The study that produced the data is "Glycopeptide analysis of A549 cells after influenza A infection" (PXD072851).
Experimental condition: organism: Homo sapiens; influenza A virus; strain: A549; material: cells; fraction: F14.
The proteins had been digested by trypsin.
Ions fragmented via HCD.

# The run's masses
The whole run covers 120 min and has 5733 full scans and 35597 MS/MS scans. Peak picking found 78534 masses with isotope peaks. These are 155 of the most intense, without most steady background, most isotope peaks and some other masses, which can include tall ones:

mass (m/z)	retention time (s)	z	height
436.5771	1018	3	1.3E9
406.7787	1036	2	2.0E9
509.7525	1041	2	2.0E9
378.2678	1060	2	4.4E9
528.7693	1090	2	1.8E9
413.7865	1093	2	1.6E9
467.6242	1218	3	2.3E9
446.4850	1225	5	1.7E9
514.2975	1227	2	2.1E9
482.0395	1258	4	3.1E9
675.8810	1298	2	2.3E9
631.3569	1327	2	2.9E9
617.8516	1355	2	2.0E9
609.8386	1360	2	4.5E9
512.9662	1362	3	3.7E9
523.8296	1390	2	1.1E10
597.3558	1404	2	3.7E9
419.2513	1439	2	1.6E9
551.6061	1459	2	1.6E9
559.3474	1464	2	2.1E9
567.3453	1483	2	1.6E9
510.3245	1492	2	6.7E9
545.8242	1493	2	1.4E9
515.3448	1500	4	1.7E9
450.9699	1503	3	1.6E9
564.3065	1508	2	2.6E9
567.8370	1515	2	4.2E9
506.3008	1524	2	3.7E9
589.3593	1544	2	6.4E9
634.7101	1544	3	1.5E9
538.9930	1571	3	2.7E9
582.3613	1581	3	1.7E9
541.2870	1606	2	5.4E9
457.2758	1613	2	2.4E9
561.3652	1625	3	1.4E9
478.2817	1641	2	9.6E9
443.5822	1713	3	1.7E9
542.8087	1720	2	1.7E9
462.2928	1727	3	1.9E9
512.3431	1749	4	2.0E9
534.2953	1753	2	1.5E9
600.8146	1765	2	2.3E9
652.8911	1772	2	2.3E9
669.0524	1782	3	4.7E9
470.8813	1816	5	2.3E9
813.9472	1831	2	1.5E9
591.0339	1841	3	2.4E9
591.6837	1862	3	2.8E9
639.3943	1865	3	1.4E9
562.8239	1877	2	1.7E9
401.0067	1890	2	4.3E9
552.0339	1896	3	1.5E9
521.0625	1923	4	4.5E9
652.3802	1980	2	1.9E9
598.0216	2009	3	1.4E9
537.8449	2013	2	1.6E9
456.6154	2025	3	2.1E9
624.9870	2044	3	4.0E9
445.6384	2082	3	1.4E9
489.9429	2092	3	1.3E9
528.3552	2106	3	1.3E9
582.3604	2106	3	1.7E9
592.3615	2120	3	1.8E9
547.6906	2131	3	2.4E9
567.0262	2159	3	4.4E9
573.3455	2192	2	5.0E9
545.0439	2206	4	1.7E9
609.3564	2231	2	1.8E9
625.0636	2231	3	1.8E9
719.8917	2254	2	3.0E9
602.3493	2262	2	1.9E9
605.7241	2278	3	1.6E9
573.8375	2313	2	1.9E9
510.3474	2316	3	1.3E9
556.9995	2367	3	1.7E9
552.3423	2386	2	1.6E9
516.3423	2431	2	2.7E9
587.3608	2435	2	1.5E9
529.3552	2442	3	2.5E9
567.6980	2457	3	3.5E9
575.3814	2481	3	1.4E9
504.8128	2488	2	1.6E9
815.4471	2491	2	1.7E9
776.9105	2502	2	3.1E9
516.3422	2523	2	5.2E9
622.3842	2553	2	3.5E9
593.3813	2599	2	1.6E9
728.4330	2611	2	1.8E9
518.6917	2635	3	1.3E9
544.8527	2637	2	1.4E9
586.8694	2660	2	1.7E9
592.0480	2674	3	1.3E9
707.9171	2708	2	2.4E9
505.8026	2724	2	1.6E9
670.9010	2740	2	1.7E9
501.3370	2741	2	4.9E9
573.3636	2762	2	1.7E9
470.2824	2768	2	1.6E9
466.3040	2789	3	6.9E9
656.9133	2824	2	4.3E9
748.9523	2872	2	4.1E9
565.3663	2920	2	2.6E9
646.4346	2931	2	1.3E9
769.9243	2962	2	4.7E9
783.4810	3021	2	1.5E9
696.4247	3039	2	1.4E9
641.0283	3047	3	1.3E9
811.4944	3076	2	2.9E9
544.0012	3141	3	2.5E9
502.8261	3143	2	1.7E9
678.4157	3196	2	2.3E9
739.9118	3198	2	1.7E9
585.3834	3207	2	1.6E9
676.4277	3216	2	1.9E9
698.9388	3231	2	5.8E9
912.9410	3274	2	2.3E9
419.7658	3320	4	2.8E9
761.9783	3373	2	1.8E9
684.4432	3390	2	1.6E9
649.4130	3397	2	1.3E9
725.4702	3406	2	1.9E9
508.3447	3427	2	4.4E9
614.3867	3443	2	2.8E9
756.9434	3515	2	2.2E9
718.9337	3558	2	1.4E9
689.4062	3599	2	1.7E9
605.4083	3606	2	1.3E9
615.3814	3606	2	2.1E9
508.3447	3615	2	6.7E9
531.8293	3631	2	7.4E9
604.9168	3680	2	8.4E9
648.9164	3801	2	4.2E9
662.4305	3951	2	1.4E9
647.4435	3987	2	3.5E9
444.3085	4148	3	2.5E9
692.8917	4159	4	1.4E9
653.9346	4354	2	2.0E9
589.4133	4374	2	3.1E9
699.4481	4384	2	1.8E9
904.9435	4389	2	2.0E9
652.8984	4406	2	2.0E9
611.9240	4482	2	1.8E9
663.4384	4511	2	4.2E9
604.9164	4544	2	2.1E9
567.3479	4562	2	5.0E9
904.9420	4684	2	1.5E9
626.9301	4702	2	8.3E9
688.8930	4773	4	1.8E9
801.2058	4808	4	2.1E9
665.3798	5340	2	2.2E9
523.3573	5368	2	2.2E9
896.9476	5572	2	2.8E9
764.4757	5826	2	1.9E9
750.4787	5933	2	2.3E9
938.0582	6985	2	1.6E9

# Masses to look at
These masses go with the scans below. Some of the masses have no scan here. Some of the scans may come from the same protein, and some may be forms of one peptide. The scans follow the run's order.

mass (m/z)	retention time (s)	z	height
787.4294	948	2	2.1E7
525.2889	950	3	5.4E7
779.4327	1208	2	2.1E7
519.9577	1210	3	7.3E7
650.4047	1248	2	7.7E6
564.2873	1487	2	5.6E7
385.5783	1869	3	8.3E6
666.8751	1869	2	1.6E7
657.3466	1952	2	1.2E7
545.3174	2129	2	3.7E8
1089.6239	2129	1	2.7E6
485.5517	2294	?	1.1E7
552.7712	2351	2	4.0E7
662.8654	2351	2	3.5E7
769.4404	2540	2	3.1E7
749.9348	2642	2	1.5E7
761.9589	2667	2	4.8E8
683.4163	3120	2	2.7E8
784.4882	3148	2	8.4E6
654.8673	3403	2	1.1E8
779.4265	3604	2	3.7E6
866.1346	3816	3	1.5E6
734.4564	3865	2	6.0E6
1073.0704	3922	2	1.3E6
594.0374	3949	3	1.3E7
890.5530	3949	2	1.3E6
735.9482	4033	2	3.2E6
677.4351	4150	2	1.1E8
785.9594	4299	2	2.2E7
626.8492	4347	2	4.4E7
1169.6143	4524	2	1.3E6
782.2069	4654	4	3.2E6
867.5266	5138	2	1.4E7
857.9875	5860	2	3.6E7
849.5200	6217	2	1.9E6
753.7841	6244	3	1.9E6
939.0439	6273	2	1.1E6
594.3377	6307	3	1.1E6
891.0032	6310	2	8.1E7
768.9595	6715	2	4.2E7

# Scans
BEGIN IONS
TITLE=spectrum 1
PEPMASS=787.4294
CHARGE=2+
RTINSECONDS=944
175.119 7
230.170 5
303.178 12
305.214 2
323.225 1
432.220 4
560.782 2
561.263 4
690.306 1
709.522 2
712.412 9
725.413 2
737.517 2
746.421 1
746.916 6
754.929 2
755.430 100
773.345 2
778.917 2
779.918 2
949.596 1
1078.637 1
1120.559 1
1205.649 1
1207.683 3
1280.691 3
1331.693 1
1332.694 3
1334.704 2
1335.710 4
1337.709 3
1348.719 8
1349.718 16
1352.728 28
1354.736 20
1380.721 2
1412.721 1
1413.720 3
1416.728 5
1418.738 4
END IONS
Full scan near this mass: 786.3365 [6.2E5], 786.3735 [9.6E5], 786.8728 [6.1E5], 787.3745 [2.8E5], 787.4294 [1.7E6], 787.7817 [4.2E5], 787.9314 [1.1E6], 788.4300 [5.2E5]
Leading candidate: [TMTpro]-K[TMTpro]M[Oxidation]EEEQR, 0.90
What each peak is: 755.430 is precursor-CH4SO++, 303.178 is y2, 175.119 is y1, 561.263 is y4, 432.220 is y3, 1207.683 is b5-CH4SO, 709.522 is a1, 305.214 is intact tag, 737.517 is b1, 773.345 is y6-CH4SO, 778.917 is precursor-NH3++, 1078.637 is b4-CH4SO, 949.596 is b3-CH4SO, 690.306 is y5

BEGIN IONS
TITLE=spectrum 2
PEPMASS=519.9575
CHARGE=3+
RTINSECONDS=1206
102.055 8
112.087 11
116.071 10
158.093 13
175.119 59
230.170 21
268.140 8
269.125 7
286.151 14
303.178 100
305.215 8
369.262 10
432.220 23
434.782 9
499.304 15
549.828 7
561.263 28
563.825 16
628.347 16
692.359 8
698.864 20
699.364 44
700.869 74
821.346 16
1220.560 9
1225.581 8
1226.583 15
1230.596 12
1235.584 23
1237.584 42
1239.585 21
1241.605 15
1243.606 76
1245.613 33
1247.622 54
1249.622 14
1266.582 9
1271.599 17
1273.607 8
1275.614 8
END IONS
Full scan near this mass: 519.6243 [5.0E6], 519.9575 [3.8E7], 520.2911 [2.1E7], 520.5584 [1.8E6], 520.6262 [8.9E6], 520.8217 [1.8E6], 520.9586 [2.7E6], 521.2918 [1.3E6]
Relative to scan 1, this peptide measures about 15.99 Da lighter. Recurring here: scan 1's y1, y2, y3 and y4.
Leading candidate: [TMTpro]-K[TMTpro]MEEEQR, 0.99
What each peak is: 303.178 is y2, 175.119 is y1, 561.263 is y4, 432.220 is y3, 563.825 is b4++, 628.347 is b5++, 821.346 is y6, 499.304 is b3++, 286.151 is y2-NH3, 158.093 is y1-NH3, 112.087 is immonium R-NH3, 369.262 is b1++, 434.782 is b2++, 102.055 is immonium E, 305.215 is intact tag

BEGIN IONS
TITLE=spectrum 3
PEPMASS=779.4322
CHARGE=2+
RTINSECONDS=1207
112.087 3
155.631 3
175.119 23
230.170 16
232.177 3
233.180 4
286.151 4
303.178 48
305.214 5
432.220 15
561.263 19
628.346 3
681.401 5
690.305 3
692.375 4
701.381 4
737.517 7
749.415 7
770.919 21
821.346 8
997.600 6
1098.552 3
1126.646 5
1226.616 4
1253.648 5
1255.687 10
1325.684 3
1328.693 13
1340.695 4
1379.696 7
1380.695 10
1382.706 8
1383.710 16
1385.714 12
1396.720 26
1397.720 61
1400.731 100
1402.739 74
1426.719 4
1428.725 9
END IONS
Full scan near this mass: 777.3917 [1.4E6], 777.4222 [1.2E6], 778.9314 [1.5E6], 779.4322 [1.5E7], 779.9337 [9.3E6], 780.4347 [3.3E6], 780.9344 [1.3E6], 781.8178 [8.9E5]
The same neutral mass as scan 2, in a different charge state and at about the same time. Recurring here: scan 2's b5++, y1, y2, y3, y4 and y6.
Leading candidate: [TMTpro]-K[TMTpro]MEEEQR, 0.99
What each peak is: 303.178 is y2, 175.119 is y1, 770.919 is precursor-NH3++, 561.263 is y4, 432.220 is y3, 1255.687 is b5, 821.346 is y6, 737.517 is b1, 997.600 is b3, 1126.646 is b4, 305.214 is intact tag, 286.151 is y2-NH3, 692.375 is b6++, 112.087 is immonium R-NH3, 690.305 is y5, 628.346 is b5++

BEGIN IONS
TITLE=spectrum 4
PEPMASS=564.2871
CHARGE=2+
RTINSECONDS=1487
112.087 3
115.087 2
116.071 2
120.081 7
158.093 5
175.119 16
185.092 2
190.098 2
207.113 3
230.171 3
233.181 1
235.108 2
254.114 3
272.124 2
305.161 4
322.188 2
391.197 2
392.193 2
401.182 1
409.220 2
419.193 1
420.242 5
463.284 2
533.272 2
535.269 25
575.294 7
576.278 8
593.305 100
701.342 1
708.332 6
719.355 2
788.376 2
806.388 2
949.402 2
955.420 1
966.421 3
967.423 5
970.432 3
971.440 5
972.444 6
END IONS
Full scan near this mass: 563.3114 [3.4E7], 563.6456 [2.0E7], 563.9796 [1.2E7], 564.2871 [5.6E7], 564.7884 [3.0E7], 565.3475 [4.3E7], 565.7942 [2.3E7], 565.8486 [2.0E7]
Leading candidate: [TMTpro]-DDPSSFR, 0.99
What each peak is: 593.305 is y5, 535.269 is b2, 175.119 is y1, 576.278 is y5-NH3, 575.294 is y5-H2O, 120.081 is immonium F, 708.332 is y6, 158.093 is y1-NH3, 420.242 is b1, 305.161 is y2-NH3, 207.113 is int(SF-CO), 254.114 is int(PSS-H2O), 112.087 is immonium R-NH3, 272.124 is int(PSS), 392.193 is y3-NH3, 788.376 is b5-H2O, 322.188 is y2, 235.108 is int(SF), 185.092 is int(PS), 806.388 is b5, 719.355 is b4, 409.220 is y3, 701.342 is b4-H2O, 419.193 is int(PSSF)

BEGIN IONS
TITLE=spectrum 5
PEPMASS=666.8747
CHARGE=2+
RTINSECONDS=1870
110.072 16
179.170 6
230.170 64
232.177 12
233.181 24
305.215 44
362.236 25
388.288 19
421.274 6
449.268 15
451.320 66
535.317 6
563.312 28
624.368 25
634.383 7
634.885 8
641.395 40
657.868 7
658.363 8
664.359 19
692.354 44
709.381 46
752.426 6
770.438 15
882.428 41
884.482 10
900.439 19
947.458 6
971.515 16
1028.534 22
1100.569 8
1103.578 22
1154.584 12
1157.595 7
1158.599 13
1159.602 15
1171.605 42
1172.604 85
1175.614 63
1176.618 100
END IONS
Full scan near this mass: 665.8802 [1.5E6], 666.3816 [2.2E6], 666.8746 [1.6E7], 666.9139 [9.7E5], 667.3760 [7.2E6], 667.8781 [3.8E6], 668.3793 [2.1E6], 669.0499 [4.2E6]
Leading candidate: [TMTpro]-GSGGEW[Trp->Kynurenin]K[TMTpro], 0.90
What each peak is: 451.320 is y1, 305.215 is intact tag, 692.354 is b5, 882.428 is b6, 641.395 is y2, 563.312 is b4, 362.236 is b1, 624.368 is y2-NH3, 664.359 is a5, 971.515 is y6, 449.268 is b2, 770.438 is y3, 884.482 is y5, 658.363 is precursor-NH3++, 657.868 is precursor-H2O++, 421.274 is a2, 535.317 is a4, 752.426 is y3-H2O

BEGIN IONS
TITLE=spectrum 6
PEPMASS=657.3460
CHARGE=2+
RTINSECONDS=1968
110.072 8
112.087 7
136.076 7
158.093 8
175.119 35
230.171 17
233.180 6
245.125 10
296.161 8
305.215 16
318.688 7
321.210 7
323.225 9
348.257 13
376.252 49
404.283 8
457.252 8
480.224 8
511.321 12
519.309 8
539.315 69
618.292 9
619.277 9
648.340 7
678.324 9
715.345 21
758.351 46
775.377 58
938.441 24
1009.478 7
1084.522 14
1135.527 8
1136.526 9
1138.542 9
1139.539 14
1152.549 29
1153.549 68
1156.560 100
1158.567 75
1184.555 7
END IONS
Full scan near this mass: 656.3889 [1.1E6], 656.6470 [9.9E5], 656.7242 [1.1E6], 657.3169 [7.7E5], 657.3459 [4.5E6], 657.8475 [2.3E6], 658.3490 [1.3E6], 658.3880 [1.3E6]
Leading candidate: [TMTpro]-AYPPTSMSR, 0.99
What each peak is: 539.315 is b2, 775.377 is y7, 376.252 is b1, 758.351 is y7-NH3, 175.119 is y1, 938.441 is y8, 305.215 is intact tag, 348.257 is a1, 511.321 is a2, 245.125 is y2-NH3, 678.324 is y6, 158.093 is y1-NH3, 480.224 is y4, 296.161 is int(PPT), 648.340 is precursor-H2O++, 136.076 is immonium Y, 112.087 is immonium R-NH3

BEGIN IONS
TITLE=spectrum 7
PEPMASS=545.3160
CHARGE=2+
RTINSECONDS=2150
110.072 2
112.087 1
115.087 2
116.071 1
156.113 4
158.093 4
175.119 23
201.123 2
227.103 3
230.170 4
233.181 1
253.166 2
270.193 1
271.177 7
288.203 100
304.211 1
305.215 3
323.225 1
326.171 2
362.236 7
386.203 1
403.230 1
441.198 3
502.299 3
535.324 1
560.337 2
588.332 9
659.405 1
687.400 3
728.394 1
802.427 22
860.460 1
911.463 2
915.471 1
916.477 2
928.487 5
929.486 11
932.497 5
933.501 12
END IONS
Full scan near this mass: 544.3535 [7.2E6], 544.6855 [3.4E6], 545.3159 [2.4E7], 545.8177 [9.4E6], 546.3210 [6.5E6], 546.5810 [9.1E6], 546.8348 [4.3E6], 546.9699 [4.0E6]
Leading candidate: [TMTpro]-GPEVDIR, 0.98
What each peak is: 288.203 is y2, 175.119 is y1, 802.427 is b5, 588.332 is b3, 271.177 is y2-NH3, 362.236 is b1, 158.093 is y1-NH3, 441.198 is int(PEVD), 305.215 is intact tag, 687.400 is b4, 227.103 is int(PE), 502.299 is y4, 560.337 is a3, 326.171 is int(PEV), 112.087 is immonium R-NH3, 659.405 is a4, 728.394 is y6, 403.230 is y3, 386.203 is y3-NH3, 270.193 is y2-H2O

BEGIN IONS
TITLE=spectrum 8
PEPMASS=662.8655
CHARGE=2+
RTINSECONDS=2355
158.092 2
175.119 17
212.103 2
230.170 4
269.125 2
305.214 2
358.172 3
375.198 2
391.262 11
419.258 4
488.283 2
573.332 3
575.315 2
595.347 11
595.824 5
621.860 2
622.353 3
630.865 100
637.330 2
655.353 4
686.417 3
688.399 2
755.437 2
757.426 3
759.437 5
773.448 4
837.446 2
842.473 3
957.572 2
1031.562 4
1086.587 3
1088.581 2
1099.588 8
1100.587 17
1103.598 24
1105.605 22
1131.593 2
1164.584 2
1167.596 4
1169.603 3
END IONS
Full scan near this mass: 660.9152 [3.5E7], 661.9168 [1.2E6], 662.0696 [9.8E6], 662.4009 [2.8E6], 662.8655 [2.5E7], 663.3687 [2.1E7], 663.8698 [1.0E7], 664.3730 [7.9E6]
Leading candidate: [TMTpro]-NM[Oxidation]ALSIAER, 0.99
What each peak is: 630.865 is precursor-CH4SO++, 175.119 is y1, 391.262 is a1, 759.437 is y7, 773.448 is b5-CH4SO, 419.258 is b1, 842.473 is y8-CH4SO, 573.332 is b3-CH4SO, 358.172 is y3-NH3, 686.417 is b4-CH4SO, 637.330 is b3, 575.315 is y5, 305.214 is intact tag, 837.446 is b5, 957.572 is b7-CH4SO, 688.399 is y6, 158.092 is y1-NH3, 375.198 is y3, 488.283 is y4

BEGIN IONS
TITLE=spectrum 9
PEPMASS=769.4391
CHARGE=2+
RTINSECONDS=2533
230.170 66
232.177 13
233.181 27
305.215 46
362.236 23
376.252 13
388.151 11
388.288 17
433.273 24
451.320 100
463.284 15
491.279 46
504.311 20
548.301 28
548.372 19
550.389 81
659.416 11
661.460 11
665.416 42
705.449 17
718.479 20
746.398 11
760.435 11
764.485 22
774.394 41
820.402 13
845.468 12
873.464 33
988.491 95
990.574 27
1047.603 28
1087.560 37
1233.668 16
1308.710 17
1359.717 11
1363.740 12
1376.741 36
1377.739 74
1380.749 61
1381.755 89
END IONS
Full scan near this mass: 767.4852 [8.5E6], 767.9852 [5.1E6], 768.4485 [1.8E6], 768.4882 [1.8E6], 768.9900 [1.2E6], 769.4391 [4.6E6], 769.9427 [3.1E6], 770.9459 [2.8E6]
Leading candidate: [TMTpro]-GEGPEVDVK[TMTpro], 0.99
What each peak is: 451.320 is y1, 988.491 is b7, 550.389 is y2, 305.215 is intact tag, 491.279 is b2, 665.416 is y3, 774.394 is b5, 1087.560 is b8, 873.464 is b6, 1047.603 is y7, 548.301 is b3, 990.574 is y6, 362.236 is b1, 764.485 is y4, 463.284 is a2, 845.468 is a6, 760.435 is precursor-H2O++, 746.398 is a5

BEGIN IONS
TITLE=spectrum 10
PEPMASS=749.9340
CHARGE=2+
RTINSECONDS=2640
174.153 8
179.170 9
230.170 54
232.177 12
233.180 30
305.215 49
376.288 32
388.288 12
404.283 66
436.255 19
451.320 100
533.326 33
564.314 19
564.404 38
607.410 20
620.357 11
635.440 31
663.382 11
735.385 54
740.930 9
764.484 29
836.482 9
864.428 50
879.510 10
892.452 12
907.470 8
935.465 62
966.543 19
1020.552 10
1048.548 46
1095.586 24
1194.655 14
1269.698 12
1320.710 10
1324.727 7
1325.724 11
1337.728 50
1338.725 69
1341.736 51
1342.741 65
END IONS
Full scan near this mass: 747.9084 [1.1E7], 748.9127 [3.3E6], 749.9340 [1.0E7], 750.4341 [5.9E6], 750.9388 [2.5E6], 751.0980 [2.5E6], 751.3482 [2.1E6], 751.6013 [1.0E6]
Leading candidate: [TMTpro]-MQVGGDGVK[TMTpro], 0.99
What each peak is: 451.320 is y1, 305.215 is intact tag, 1048.548 is b8, 607.410 is y3, 436.255 is b1, 564.314 is b2, 892.452 is b6, 663.382 is b3, 1020.552 is a8, 740.930 is precursor-H2O++, 836.482 is y6

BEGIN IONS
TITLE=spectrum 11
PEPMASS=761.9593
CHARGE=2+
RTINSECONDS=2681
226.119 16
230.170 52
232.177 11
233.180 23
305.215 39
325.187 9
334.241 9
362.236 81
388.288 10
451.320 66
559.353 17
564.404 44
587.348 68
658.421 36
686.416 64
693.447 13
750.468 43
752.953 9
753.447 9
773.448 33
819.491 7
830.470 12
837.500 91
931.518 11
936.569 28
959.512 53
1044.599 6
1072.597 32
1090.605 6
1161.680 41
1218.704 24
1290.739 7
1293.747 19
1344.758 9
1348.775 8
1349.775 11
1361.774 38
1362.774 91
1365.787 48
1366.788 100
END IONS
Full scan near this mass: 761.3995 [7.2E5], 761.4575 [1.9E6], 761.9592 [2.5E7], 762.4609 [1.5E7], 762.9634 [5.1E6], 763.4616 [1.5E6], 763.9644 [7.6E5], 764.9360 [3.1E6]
Leading candidate: [TMTpro]-GPQVSGELK[TMTpro], 0.99
What each peak is: 837.500 is y5, 362.236 is b1, 587.348 is b3, 451.320 is y1, 686.416 is b4, 959.512 is b7, 564.404 is y2, 750.468 is y4, 1161.680 is y8, 305.215 is intact tag, 658.421 is a4, 773.448 is b5, 1072.597 is b8, 936.569 is y6, 559.353 is a3, 226.119 is int(PQ), 693.447 is y3, 830.470 is b6, 931.518 is a7, 325.187 is int(PQV), 334.241 is a1, 753.447 is precursor-NH3++, 752.953 is precursor-H2O++, 819.491 is y5-H2O, 1044.599 is a8

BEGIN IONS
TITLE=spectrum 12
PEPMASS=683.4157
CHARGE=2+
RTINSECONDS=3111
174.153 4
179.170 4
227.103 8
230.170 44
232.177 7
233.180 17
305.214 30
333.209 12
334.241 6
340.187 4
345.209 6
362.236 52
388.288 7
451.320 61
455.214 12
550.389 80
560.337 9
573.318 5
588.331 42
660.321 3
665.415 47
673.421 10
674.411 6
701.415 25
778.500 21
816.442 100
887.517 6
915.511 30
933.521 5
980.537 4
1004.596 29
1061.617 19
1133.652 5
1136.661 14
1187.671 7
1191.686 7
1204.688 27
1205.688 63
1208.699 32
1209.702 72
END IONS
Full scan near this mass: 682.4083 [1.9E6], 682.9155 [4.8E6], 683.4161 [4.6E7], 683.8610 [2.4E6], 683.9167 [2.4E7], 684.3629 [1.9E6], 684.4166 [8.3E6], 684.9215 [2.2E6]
Leading candidate: [TMTpro]-GPEIDVK[TMTpro], 0.50; or [TMTpro]-GPELDVK[TMTpro], 0.50
What each peak is (best match): 816.442 is b5, 550.389 is y2, 451.320 is y1, 362.236 is b1, 665.415 is y3, 588.331 is b3, 305.214 is intact tag, 915.511 is b6, 1004.596 is y6, 701.415 is b4, 778.500 is y4, 455.214 is int(PEID), 673.421 is a4, 560.337 is a3, 227.103 is int(PE), 334.241 is a1, 887.517 is a6, 674.411 is precursor-H2O++, 340.187 is int(PEI)

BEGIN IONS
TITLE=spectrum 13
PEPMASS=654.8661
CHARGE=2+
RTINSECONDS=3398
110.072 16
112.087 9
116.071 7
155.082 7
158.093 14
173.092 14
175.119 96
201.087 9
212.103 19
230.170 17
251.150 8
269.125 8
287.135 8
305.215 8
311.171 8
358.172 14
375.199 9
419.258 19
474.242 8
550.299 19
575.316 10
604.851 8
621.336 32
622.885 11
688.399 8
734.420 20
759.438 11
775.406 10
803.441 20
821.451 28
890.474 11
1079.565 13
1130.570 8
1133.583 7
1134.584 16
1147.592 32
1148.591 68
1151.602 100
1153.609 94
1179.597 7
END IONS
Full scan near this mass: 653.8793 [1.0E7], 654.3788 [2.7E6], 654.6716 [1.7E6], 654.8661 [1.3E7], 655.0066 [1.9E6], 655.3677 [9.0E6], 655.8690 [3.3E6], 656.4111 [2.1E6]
Compared with scan 8, this peptide measures about 16.00 Da lighter. Shared peaks include that scan's b1, y1, y3, y5, y6 and y7. Shifted by that mass: scan 8's b3 to 621.336, b5 to 821.451.
Leading candidate: [TMTpro]-NMALSIAER, 0.99
What each peak is: 175.119 is y1, 621.336 is b3, 821.451 is b5, 803.441 is b5-H2O, 734.420 is b4, 419.258 is b1, 550.299 is b2, 358.172 is y3-NH3, 158.093 is y1-NH3, 759.438 is y7, 890.474 is y8, 575.316 is y5, 375.199 is y3, 112.087 is immonium R-NH3, 305.215 is intact tag, 287.135 is y2-NH3, 688.399 is y6

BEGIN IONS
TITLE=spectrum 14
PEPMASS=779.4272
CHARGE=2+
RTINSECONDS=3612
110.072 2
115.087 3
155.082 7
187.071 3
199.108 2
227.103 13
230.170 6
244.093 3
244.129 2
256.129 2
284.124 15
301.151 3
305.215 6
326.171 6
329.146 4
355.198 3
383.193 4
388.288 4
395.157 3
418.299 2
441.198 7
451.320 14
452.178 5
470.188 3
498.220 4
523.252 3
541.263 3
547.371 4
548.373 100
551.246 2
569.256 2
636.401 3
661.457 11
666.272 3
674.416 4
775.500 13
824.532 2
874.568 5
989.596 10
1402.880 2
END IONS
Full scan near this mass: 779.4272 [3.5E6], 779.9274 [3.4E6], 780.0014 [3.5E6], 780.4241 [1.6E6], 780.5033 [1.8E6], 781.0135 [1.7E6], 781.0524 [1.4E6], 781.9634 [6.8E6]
Leading candidate: GEGPEVDVNLPK[TMTpro], 0.99
What each peak is: 548.373 is y2, 284.124 is int(EGP), 451.320 is y1, 227.103 is int(PE), 775.500 is y4, 661.457 is y3, 989.596 is y6, 441.198 is int(PEVD), 155.082 is int(GP), 326.171 is int(PEV), 305.215 is intact tag, 874.568 is y5, 452.178 is b5-H2O, 383.193 is int(GPEV), 329.146 is int(DVN), 666.272 is b7-H2O, 470.188 is b5, 541.263 is a6, 187.071 is b2, 244.093 is b3, 551.246 is b6-H2O, 569.256 is b6, 199.108 is int(PE-CO)

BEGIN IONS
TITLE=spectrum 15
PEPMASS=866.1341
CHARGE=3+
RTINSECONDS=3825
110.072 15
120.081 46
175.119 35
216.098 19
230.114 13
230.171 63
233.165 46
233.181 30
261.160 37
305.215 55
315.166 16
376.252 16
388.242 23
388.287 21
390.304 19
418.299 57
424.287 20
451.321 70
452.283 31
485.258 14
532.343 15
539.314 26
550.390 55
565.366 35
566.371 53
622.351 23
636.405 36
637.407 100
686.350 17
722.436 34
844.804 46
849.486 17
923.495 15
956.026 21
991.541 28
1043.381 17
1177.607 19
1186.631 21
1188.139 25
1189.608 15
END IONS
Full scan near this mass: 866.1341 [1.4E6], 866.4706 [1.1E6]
Leading candidate: [TMTpro]-FSM[Oxidation]PGFK[TMTpro]GEGPDGDVK[TMTpro], 0.90
What each peak is: 451.321 is y1, 550.390 is y2, 305.215 is intact tag, 120.081 is immonium F, 844.804 is precursor-CH4SO+++, 722.436 is y4, 452.283 is b1, 991.541 is y7, 539.314 is b2, 622.351 is b3-CH4SO, 956.026 is y13++, 424.287 is a1, 1177.607 is y9, 686.350 is b3, 923.495 is b6-CH4SO

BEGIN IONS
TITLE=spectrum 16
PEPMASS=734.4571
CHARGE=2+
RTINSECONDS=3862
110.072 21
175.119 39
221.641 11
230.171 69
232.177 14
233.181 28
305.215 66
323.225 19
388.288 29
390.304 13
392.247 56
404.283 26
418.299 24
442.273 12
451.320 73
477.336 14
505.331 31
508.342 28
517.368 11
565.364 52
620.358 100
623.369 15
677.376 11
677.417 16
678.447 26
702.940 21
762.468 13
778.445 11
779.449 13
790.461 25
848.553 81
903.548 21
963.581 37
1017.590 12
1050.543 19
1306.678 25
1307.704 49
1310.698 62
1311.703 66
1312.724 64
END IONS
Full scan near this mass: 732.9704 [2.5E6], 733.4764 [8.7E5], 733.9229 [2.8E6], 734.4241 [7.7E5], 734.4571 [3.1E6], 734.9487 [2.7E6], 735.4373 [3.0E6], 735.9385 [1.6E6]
Leading candidate: [TMTpro]-SIN[Deamidated]GLINK[TMTpro], 0.99
What each peak is: 620.358 is b3, 848.553 is y5, 451.320 is y1, 305.215 is intact tag, 392.247 is b1, 565.364 is y2, 963.581 is y6, 505.331 is b2, 678.447 is y3, 790.461 is b5, 903.548 is b6, 477.336 is a2, 762.468 is a5, 1017.590 is b7, 677.376 is b4

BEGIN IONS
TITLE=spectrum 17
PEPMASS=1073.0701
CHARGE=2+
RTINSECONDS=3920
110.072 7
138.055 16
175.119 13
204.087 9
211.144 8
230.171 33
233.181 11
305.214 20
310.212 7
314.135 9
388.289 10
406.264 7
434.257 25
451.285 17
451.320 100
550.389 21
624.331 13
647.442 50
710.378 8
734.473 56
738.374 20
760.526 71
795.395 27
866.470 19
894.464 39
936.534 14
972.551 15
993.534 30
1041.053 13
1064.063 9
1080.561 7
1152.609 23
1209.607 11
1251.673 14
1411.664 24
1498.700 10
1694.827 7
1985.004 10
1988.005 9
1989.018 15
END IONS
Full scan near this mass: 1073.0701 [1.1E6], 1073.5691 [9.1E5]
Leading candidate: [TMTpro]-EW[Trp->Kynurenin]NGVVSESDSPVK[TMTpro], 0.90
What each peak is: 451.320 is y1, 734.473 is y4, 647.442 is y3, 894.464 is b5, 993.534 is b6, 795.395 is b4, 434.257 is b1, 1411.664 is b10, 1152.609 is y8, 550.389 is y2, 305.214 is intact tag, 738.374 is b3, 866.470 is a5, 936.534 is y6, 1251.673 is y9, 624.331 is b2, 1209.607 is b8, 1498.700 is b11, 1064.063 is precursor-H2O++, 710.378 is a3, 406.264 is a1, 1080.561 is b7, 1694.827 is b13

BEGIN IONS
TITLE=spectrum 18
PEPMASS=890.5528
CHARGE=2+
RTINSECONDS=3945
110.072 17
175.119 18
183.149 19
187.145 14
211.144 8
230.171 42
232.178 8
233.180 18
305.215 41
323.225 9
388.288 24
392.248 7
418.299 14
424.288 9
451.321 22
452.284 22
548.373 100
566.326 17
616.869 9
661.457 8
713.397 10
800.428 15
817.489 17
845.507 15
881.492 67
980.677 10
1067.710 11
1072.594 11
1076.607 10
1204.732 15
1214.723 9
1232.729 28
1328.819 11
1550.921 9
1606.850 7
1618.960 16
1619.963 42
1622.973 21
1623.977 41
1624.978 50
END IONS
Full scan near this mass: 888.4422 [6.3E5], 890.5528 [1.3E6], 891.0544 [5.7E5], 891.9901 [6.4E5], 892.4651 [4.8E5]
Leading candidate: [TMTpro]-FNFSK[TMTpro]PK[TMTpro], 0.99
What each peak is: 548.373 is y2, 305.215 is intact tag, 1232.729 is b5, 451.321 is y1, 452.284 is b1, 566.326 is b2, 1204.732 is a5, 800.428 is b4, 1067.710 is y4, 1328.819 is y6, 713.397 is b3, 980.677 is y3, 616.869 is b5++, 424.288 is a1, 1214.723 is b5-H2O

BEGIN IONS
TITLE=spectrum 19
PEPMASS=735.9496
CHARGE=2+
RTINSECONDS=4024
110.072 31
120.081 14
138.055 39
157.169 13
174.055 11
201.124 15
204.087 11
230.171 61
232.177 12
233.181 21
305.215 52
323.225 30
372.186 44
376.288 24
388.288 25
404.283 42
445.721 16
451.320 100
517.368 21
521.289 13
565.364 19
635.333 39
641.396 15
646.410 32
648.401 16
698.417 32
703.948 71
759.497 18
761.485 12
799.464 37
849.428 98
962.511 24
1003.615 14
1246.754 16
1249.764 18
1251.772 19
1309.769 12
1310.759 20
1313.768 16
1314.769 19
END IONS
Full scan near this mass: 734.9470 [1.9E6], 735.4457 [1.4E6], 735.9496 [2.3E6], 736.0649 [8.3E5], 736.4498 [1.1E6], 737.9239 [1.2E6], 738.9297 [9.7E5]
Leading candidate: [TMTpro]-VLELM[Oxidation]NK[TMTpro], 0.99
What each peak is: 451.320 is y1, 703.948 is precursor-CH4SO++, 305.215 is intact tag, 404.283 is b1, 646.410 is b3, 376.288 is a1, 517.368 is b2, 565.364 is y2, 759.497 is b4, 648.401 is y3-CH4SO, 1003.615 is y6-CH4SO, 761.485 is y4-CH4SO

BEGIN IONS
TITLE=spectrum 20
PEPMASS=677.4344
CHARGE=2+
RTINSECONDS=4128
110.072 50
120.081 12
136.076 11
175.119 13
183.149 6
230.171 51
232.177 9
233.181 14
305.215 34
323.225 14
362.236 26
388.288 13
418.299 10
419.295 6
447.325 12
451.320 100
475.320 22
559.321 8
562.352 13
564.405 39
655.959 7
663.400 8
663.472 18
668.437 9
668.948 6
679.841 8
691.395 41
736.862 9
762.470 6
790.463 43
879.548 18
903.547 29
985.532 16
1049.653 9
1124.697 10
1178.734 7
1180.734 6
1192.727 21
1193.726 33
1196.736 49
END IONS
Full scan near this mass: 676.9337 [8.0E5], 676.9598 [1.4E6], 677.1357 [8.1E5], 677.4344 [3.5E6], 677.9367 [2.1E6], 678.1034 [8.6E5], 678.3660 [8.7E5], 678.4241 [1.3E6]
Leading candidate: [TMTpro]-GISEVLK[TMTpro], 0.99
What each peak is: 451.320 is y1, 790.463 is b5, 691.395 is b4, 564.405 is y2, 305.215 is intact tag, 903.547 is b6, 362.236 is b1, 475.320 is b2, 879.548 is y5, 663.472 is y3, 562.352 is b3, 447.325 is a2, 663.400 is a4, 762.470 is a5

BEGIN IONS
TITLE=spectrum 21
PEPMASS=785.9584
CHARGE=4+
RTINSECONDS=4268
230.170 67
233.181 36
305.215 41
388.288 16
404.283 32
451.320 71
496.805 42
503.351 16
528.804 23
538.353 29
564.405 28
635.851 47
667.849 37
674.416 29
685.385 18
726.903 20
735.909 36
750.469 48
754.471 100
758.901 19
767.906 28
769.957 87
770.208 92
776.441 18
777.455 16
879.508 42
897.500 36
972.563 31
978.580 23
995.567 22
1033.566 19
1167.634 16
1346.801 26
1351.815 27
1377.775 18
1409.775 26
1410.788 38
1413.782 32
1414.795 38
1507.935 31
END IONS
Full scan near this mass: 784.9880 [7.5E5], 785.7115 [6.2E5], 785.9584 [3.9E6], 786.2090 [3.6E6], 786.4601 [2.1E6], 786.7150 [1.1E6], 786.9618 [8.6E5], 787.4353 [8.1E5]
Leading candidate: [TMTpro]-M[Oxidation]K[TMTpro]GDYDVTVPK[TMTpro]VEGEIK[TMTpro], 0.99
What each peak is: 754.471 is y8++, 770.208 is precursor-CH4SO++++ M+1, 769.957 is precursor-CH4SO++++, 451.320 is y1, 750.469 is y4, 879.508 is y5, 305.215 is intact tag, 667.849 is b6++, 897.500 is b16+++, 1507.935 is y8, 564.405 is y2, 767.906 is b8++, 528.804 is b4++, 978.580 is y6, 758.901 is b8-H2O++

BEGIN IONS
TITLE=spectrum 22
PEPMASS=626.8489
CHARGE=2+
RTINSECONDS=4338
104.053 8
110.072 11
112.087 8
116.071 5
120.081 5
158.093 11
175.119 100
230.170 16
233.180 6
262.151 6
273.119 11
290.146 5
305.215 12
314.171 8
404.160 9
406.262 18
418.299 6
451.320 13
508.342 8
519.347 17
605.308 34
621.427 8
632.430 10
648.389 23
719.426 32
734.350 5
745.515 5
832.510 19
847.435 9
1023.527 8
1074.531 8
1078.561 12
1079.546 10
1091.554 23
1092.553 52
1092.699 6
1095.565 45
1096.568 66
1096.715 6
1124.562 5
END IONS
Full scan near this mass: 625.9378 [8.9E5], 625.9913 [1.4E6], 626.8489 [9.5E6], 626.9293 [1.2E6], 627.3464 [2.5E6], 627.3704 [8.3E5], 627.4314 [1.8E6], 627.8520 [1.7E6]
Leading candidate: [TMTpro]-TIEALMDR, 0.99
What each peak is: 175.119 is y1, 605.308 is y5, 719.426 is b4, 648.389 is b3, 832.510 is b5, 406.262 is b1, 519.347 is b2, 305.215 is intact tag, 273.119 is y2-NH3, 158.093 is y1-NH3, 404.160 is y3-NH3, 847.435 is y7, 104.053 is immonium M, 112.087 is immonium R-NH3, 314.171 is int(IEA), 734.350 is y6, 290.146 is y2

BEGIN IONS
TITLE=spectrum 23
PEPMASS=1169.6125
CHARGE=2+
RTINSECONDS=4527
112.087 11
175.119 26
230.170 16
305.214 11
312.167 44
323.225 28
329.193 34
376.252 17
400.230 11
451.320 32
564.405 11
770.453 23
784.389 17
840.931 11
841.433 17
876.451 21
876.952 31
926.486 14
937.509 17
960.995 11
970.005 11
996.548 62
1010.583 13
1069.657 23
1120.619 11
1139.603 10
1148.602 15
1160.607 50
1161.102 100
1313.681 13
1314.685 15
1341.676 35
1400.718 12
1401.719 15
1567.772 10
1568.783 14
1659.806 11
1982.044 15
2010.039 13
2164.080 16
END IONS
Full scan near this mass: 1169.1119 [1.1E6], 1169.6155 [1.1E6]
Leading candidate: [TMTpro]-AFREEFGAEPELAVSAPGR selected as M+1, 0.99
What each peak is: 1161.102 is precursor-NH3++ M+1, 996.548 is y10, 1160.607 is precursor-NH3++, 312.167 is y3-NH3, 1341.676 is b9, 329.193 is y3, 876.952 is b13++ M+1, 175.119 is y1, 770.453 is y8, 876.451 is b13++, 841.433 is b12++ M+1, 937.509 is b5, 376.252 is b1, 784.389 is b11++, 1401.719 is y14 M+1, 1314.685 is a9 M+1, 1568.783 is b11 M+1, 1313.681 is a9, 1400.718 is y14, 960.995 is b15-NH3++, 400.230 is y4, 305.214 is intact tag, 840.931 is b12++, 112.087 is immonium R-NH3, 1567.772 is b11

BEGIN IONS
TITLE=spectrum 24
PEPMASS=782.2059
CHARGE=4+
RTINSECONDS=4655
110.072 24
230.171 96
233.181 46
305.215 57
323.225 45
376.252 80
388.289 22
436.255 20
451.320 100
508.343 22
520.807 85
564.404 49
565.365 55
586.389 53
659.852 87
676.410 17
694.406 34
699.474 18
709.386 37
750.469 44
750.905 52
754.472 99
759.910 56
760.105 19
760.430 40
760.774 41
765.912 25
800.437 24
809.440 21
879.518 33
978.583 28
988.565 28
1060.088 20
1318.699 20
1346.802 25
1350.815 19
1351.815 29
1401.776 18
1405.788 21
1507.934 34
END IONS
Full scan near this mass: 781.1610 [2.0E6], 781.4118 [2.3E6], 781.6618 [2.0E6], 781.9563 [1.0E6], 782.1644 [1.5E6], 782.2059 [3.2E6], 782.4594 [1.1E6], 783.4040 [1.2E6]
Leading candidate: [TMTpro]-MK[TMTpro]GDYDVTVPK[TMTpro]VEGEIK[TMTpro] selected as M+1, 0.99
What each peak is: 451.320 is y1, 754.472 is y8++, 659.852 is b6++, 520.807 is b4++, 305.215 is intact tag, 759.910 is b8++, 750.905 is b8-H2O++, 564.404 is y2, 750.469 is y4, 709.386 is b7++, 1507.934 is y8, 879.518 is y5, 978.583 is y6, 800.437 is b9-H2O++, 809.440 is b9++, 1318.699 is b6, 436.255 is b1

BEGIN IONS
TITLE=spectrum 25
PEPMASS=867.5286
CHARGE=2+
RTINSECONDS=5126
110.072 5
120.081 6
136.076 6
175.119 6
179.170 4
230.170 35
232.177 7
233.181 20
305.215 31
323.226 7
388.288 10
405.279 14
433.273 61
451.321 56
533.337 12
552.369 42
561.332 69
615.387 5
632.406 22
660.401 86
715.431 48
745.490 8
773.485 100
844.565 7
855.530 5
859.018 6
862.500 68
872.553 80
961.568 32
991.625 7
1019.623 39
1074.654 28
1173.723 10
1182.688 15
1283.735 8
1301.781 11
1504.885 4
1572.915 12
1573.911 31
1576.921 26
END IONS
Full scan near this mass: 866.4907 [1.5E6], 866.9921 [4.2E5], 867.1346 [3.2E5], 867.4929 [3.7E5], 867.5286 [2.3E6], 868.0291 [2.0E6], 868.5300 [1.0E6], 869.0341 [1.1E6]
Leading candidate: [TMTpro]-QQVLVFYTK[TMTpro], 0.99
What each peak is: 773.485 is b4, 660.401 is b3, 872.553 is b5, 561.332 is b2, 862.500 is y4, 433.273 is b1, 451.321 is y1, 715.431 is y3, 552.369 is y2, 1019.623 is b6, 961.568 is y5, 305.215 is intact tag, 1074.654 is y6, 632.406 is a3, 1182.688 is b7, 405.279 is a1, 533.337 is a2, 1301.781 is y8, 1173.723 is y7, 1283.735 is b8, 745.490 is a4, 844.565 is a5, 991.625 is a6, 120.081 is immonium F, 136.076 is immonium Y, 859.018 is precursor-NH3++, 855.530 is b5-NH3

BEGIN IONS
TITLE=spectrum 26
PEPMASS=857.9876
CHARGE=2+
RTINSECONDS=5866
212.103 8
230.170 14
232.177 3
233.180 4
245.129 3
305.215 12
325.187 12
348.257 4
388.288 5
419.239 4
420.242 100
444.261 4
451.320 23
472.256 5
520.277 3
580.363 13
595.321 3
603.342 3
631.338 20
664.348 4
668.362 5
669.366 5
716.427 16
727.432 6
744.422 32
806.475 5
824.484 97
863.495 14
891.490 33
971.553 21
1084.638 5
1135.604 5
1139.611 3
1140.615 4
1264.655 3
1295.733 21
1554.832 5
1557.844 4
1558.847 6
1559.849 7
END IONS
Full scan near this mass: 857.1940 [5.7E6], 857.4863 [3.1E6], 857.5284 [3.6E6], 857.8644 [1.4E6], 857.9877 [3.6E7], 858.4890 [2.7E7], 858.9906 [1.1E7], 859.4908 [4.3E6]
Leading candidate: [TMTpro]-DPNLFPFEK[TMTpro], 0.99
What each peak is: 420.242 is b1, 824.484 is y4, 891.490 is b5, 744.422 is b4, 451.320 is y1, 971.553 is y5, 1295.733 is y8, 631.338 is b3, 716.427 is a4, 863.495 is a5, 580.363 is y2, 305.215 is intact tag, 325.187 is int(PNL), 212.103 is int(PN), 727.432 is y3, 806.475 is y4-H2O, 472.256 is int(PNLF), 1084.638 is y6, 1135.604 is b7, 603.342 is a3, 1264.655 is b8, 245.129 is int(FP)

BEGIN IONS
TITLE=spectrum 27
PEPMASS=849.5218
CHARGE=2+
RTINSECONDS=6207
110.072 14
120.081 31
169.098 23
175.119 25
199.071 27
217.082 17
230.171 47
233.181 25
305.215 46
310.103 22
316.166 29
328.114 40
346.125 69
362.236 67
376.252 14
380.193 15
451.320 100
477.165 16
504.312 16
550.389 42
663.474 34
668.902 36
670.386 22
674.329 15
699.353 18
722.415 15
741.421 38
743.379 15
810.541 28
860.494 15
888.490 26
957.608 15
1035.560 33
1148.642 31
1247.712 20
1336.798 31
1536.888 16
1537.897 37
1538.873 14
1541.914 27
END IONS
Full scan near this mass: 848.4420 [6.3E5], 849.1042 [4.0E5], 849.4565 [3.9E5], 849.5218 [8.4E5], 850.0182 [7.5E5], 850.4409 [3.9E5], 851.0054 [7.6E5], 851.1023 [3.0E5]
Leading candidate: [TMTpro]-GPPNAFFLVK[TMTpro], 0.90
What each peak is: 451.320 is y1, 362.236 is b1, 305.215 is intact tag, 550.389 is y2, 741.421 is b5, 668.902 is y9++, 663.474 is y3, 1035.560 is b7, 1148.642 is b8, 120.081 is immonium F, 1336.798 is y9, 810.541 is y4, 888.490 is b6, 670.386 is b4, 1247.712 is b9, 860.494 is a6, 380.193 is int(PPNA), 674.329 is int(PPNAFF), 957.608 is y5

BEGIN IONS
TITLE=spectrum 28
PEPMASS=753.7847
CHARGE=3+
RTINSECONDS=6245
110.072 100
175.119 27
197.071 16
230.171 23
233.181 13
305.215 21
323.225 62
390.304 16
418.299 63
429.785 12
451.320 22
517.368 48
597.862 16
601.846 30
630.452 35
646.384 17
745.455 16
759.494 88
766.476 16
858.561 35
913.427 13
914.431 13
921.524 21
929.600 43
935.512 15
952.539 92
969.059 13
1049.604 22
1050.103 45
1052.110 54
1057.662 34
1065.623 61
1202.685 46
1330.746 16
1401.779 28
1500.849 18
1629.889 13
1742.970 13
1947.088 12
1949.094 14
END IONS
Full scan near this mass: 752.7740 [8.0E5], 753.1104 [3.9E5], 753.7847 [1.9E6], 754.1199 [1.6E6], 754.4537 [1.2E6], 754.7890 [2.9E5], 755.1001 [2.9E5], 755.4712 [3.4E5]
Leading candidate: [TMTpro]-LVLPMALELM[Oxidation]TVLVGSPR, 0.25
What each peak is: 418.299 is b1, 517.368 is b2, 929.600 is b6, 858.561 is b5, 630.452 is b3, 1401.779 is y13, 175.119 is y1, 305.215 is intact tag, 921.524 is y17++, 1330.746 is y12, 390.304 is a1, 1629.889 is y15, 1742.970 is y16

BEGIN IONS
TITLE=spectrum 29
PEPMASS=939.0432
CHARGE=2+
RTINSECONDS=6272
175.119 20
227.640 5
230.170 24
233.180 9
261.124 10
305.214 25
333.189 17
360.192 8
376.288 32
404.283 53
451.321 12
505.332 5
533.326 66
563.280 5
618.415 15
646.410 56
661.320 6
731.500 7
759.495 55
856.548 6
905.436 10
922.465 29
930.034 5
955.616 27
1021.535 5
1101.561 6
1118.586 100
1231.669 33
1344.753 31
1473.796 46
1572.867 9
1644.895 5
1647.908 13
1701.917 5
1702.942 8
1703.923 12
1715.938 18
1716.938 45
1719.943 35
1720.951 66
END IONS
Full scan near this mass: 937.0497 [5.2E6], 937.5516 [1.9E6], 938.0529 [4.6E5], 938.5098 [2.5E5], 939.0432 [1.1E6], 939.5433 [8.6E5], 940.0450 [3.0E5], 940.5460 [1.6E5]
Leading candidate: [TMTpro]-VEILPVPYVTEASR, 0.99
What each peak is: 1118.586 is y10, 533.326 is b2, 646.410 is b3, 759.495 is b4, 404.283 is b1, 1473.796 is y13, 1231.669 is y11, 376.288 is a1, 1344.753 is y12, 922.465 is y8, 955.616 is b6, 305.214 is intact tag, 175.119 is y1, 333.189 is y3, 618.415 is a3, 261.124 is int(PY), 905.436 is y8-NH3, 360.192 is int(VPY), 731.500 is a4, 661.320 is int(PYVTEA), 1101.561 is y10-NH3, 856.548 is b5, 563.280 is y5, 1021.535 is y9, 930.034 is precursor-H2O++, 505.332 is a2

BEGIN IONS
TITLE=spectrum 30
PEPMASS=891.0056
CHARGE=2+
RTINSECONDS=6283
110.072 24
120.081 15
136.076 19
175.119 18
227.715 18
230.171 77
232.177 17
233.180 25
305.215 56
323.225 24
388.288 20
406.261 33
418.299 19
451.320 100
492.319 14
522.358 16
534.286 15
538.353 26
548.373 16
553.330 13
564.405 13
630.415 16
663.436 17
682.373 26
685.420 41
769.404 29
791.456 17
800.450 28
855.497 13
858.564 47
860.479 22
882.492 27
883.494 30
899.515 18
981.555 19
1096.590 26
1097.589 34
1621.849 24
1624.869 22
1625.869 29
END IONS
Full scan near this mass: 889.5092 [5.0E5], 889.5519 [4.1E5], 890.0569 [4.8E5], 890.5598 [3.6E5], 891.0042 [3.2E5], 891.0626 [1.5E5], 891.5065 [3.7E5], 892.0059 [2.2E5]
Leading candidate: [TMTpro]-TFESLVDFSK[TMTpro], 0.99
What each peak is: 451.320 is y1, 305.215 is intact tag, 685.420 is y3, 1097.589 is b7 M+1, 406.261 is b1, 883.494 is b5 M+1, 769.404 is b4, 800.450 is y4, 882.492 is b5, 1096.590 is b7, 682.373 is b3, 538.353 is y2, 981.555 is b6, 899.515 is y5, 120.081 is immonium F, 553.330 is b2

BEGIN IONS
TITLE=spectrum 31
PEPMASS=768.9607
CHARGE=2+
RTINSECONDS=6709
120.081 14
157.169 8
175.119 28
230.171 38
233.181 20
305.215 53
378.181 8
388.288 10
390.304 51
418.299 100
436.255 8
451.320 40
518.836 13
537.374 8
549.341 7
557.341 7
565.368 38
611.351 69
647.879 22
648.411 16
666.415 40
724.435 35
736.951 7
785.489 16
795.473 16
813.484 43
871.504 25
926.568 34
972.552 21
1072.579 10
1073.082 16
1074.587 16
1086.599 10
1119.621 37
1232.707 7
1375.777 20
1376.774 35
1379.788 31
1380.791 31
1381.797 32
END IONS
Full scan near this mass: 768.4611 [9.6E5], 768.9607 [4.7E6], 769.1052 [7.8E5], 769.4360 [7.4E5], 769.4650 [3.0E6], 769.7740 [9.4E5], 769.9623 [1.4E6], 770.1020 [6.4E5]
Leading candidate: [TMTpro]-IFTFIC[Carbamidomethyl]K[TMTpro], 0.99
What each peak is: 418.299 is b1, 611.351 is y2, 305.215 is intact tag, 390.304 is a1, 813.484 is b4, 451.320 is y1, 666.415 is b3, 565.368 is b2, 1119.621 is y6, 724.435 is y3, 926.568 is b5, 871.504 is y4, 972.552 is y5, 785.489 is a4, 648.411 is b3-H2O, 795.473 is b4-H2O, 120.081 is immonium F, 1086.599 is b6, 436.255 is y4++, 537.374 is a2

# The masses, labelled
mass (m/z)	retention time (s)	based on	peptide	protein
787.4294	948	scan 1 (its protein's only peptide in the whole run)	[TMTpro]-K[TMTpro]M[Oxidation]EEEQR	TRIR (rests on one peptide)
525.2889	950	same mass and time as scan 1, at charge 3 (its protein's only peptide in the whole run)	[TMTpro]-K[TMTpro]M[Oxidation]EEEQR	TRIR (rests on one peptide)
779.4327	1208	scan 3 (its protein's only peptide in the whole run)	[TMTpro]-K[TMTpro]MEEEQR	TRIR (rests on one peptide)
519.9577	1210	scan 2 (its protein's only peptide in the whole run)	[TMTpro]-K[TMTpro]MEEEQR	TRIR (rests on one peptide)
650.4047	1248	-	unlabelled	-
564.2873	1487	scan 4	[TMTpro]-DDPSSFR	SEC23A
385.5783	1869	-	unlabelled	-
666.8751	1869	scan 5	[TMTpro]-GSGGEW[Trp->Kynurenin]K[TMTpro]	AHNAK
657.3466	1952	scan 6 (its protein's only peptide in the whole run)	[TMTpro]-AYPPTSMSR	NAXE (rests on one peptide)
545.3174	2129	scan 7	[TMTpro]-GPEVDIR	AHNAK
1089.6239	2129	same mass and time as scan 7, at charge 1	[TMTpro]-GPEVDIR	AHNAK
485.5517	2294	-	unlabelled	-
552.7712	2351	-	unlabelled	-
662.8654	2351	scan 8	[TMTpro]-NM[Oxidation]ALSIAER	NUP93
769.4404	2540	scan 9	[TMTpro]-GEGPEVDVK[TMTpro]	AHNAK
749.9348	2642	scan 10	[TMTpro]-MQVGGDGVK[TMTpro]	AHNAK
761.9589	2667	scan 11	[TMTpro]-GPQVSGELK[TMTpro]	AHNAK
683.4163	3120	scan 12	[TMTpro]-GPEIDVK[TMTpro] (I or L uncertain)	AHNAK
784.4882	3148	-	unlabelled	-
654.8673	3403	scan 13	[TMTpro]-NMALSIAER	NUP93
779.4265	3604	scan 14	GEGPEVDVNLPK[TMTpro]	AHNAK
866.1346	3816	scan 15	[TMTpro]-FSM[Oxidation]PGFK[TMTpro]GEGPDGDVK[TMTpro]	AHNAK
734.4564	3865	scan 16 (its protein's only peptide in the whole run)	[TMTpro]-SIN[Deamidated]GLINK[TMTpro]	CWC22 (rests on one peptide)
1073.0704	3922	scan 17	[TMTpro]-EW[Trp->Kynurenin]NGVVSESDSPVK[TMTpro]	LIG1
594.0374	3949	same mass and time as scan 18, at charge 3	[TMTpro]-FNFSK[TMTpro]PK[TMTpro]	AHNAK
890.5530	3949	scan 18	[TMTpro]-FNFSK[TMTpro]PK[TMTpro]	AHNAK
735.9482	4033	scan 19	[TMTpro]-VLELM[Oxidation]NK[TMTpro]	NUP93
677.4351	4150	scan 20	[TMTpro]-GISEVLK[TMTpro]	LIG1
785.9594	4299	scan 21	[TMTpro]-M[Oxidation]K[TMTpro]GDYDVTVPK[TMTpro]VEGEIK[TMTpro]	AHNAK
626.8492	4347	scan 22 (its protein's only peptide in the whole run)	[TMTpro]-TIEALMDR	MRPS6 (rests on one peptide)
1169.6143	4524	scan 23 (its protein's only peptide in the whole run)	[TMTpro]-AFREEFGAEPELAVSAPGR selected as M+1	GALK1 (rests on one peptide)
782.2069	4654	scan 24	[TMTpro]-MK[TMTpro]GDYDVTVPK[TMTpro]VEGEIK[TMTpro] selected as M+1	AHNAK
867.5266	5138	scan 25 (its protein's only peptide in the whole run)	[TMTpro]-QQVLVFYTK[TMTpro]	FHIP2A (rests on one peptide)
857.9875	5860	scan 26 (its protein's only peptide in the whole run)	[TMTpro]-DPNLFPFEK[TMTpro]	MRPL40 (rests on one peptide)
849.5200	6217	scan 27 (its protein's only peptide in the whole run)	[TMTpro]-GPPNAFFLVK[TMTpro]	TEAD3 (rests on one peptide)
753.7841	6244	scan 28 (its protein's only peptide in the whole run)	[TMTpro]-LVLPMALELM[Oxidation]TVLVGSPR (only a guess)	GALK1, if the peptide is right (rests on one peptide)
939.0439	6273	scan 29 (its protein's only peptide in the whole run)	[TMTpro]-VEILPVPYVTEASR	CHPF (rests on one peptide)
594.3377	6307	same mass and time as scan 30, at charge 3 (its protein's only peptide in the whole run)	[TMTpro]-TFESLVDFSK[TMTpro]	HADH (rests on one peptide)
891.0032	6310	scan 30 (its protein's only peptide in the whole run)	[TMTpro]-TFESLVDFSK[TMTpro]	HADH (rests on one peptide)
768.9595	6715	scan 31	[TMTpro]-IFTFIC[Carbamidomethyl]K[TMTpro]	GULP1

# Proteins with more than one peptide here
- Scans 5, 7, 9, 10, 11, 12, 14, 15, 18, 21 and 24: 10 peptides of Neuroblast differentiation-associated protein AHNAK (AHNAK, Q09666). These scans cover residues 1141-1152, 1397-1405, 1465-1481, 1610-1616, 2646-2661, 2994-3000, 5338-5346, 5426-5434, 5592-5598 and 5717-5723 of its 5890 residues.
- Scans 8, 13 and 19: 2 peptides of Nuclear pore complex protein Nup93 (NUP93, Q8N1F7). These scans cover residues 638-644 and 665-673 of its 819 residues.
- Scans 17 and 20: 2 peptides of DNA ligase 1 (LIG1, P18858). These scans cover residues 41-54 and 550-556 of its 919 residues.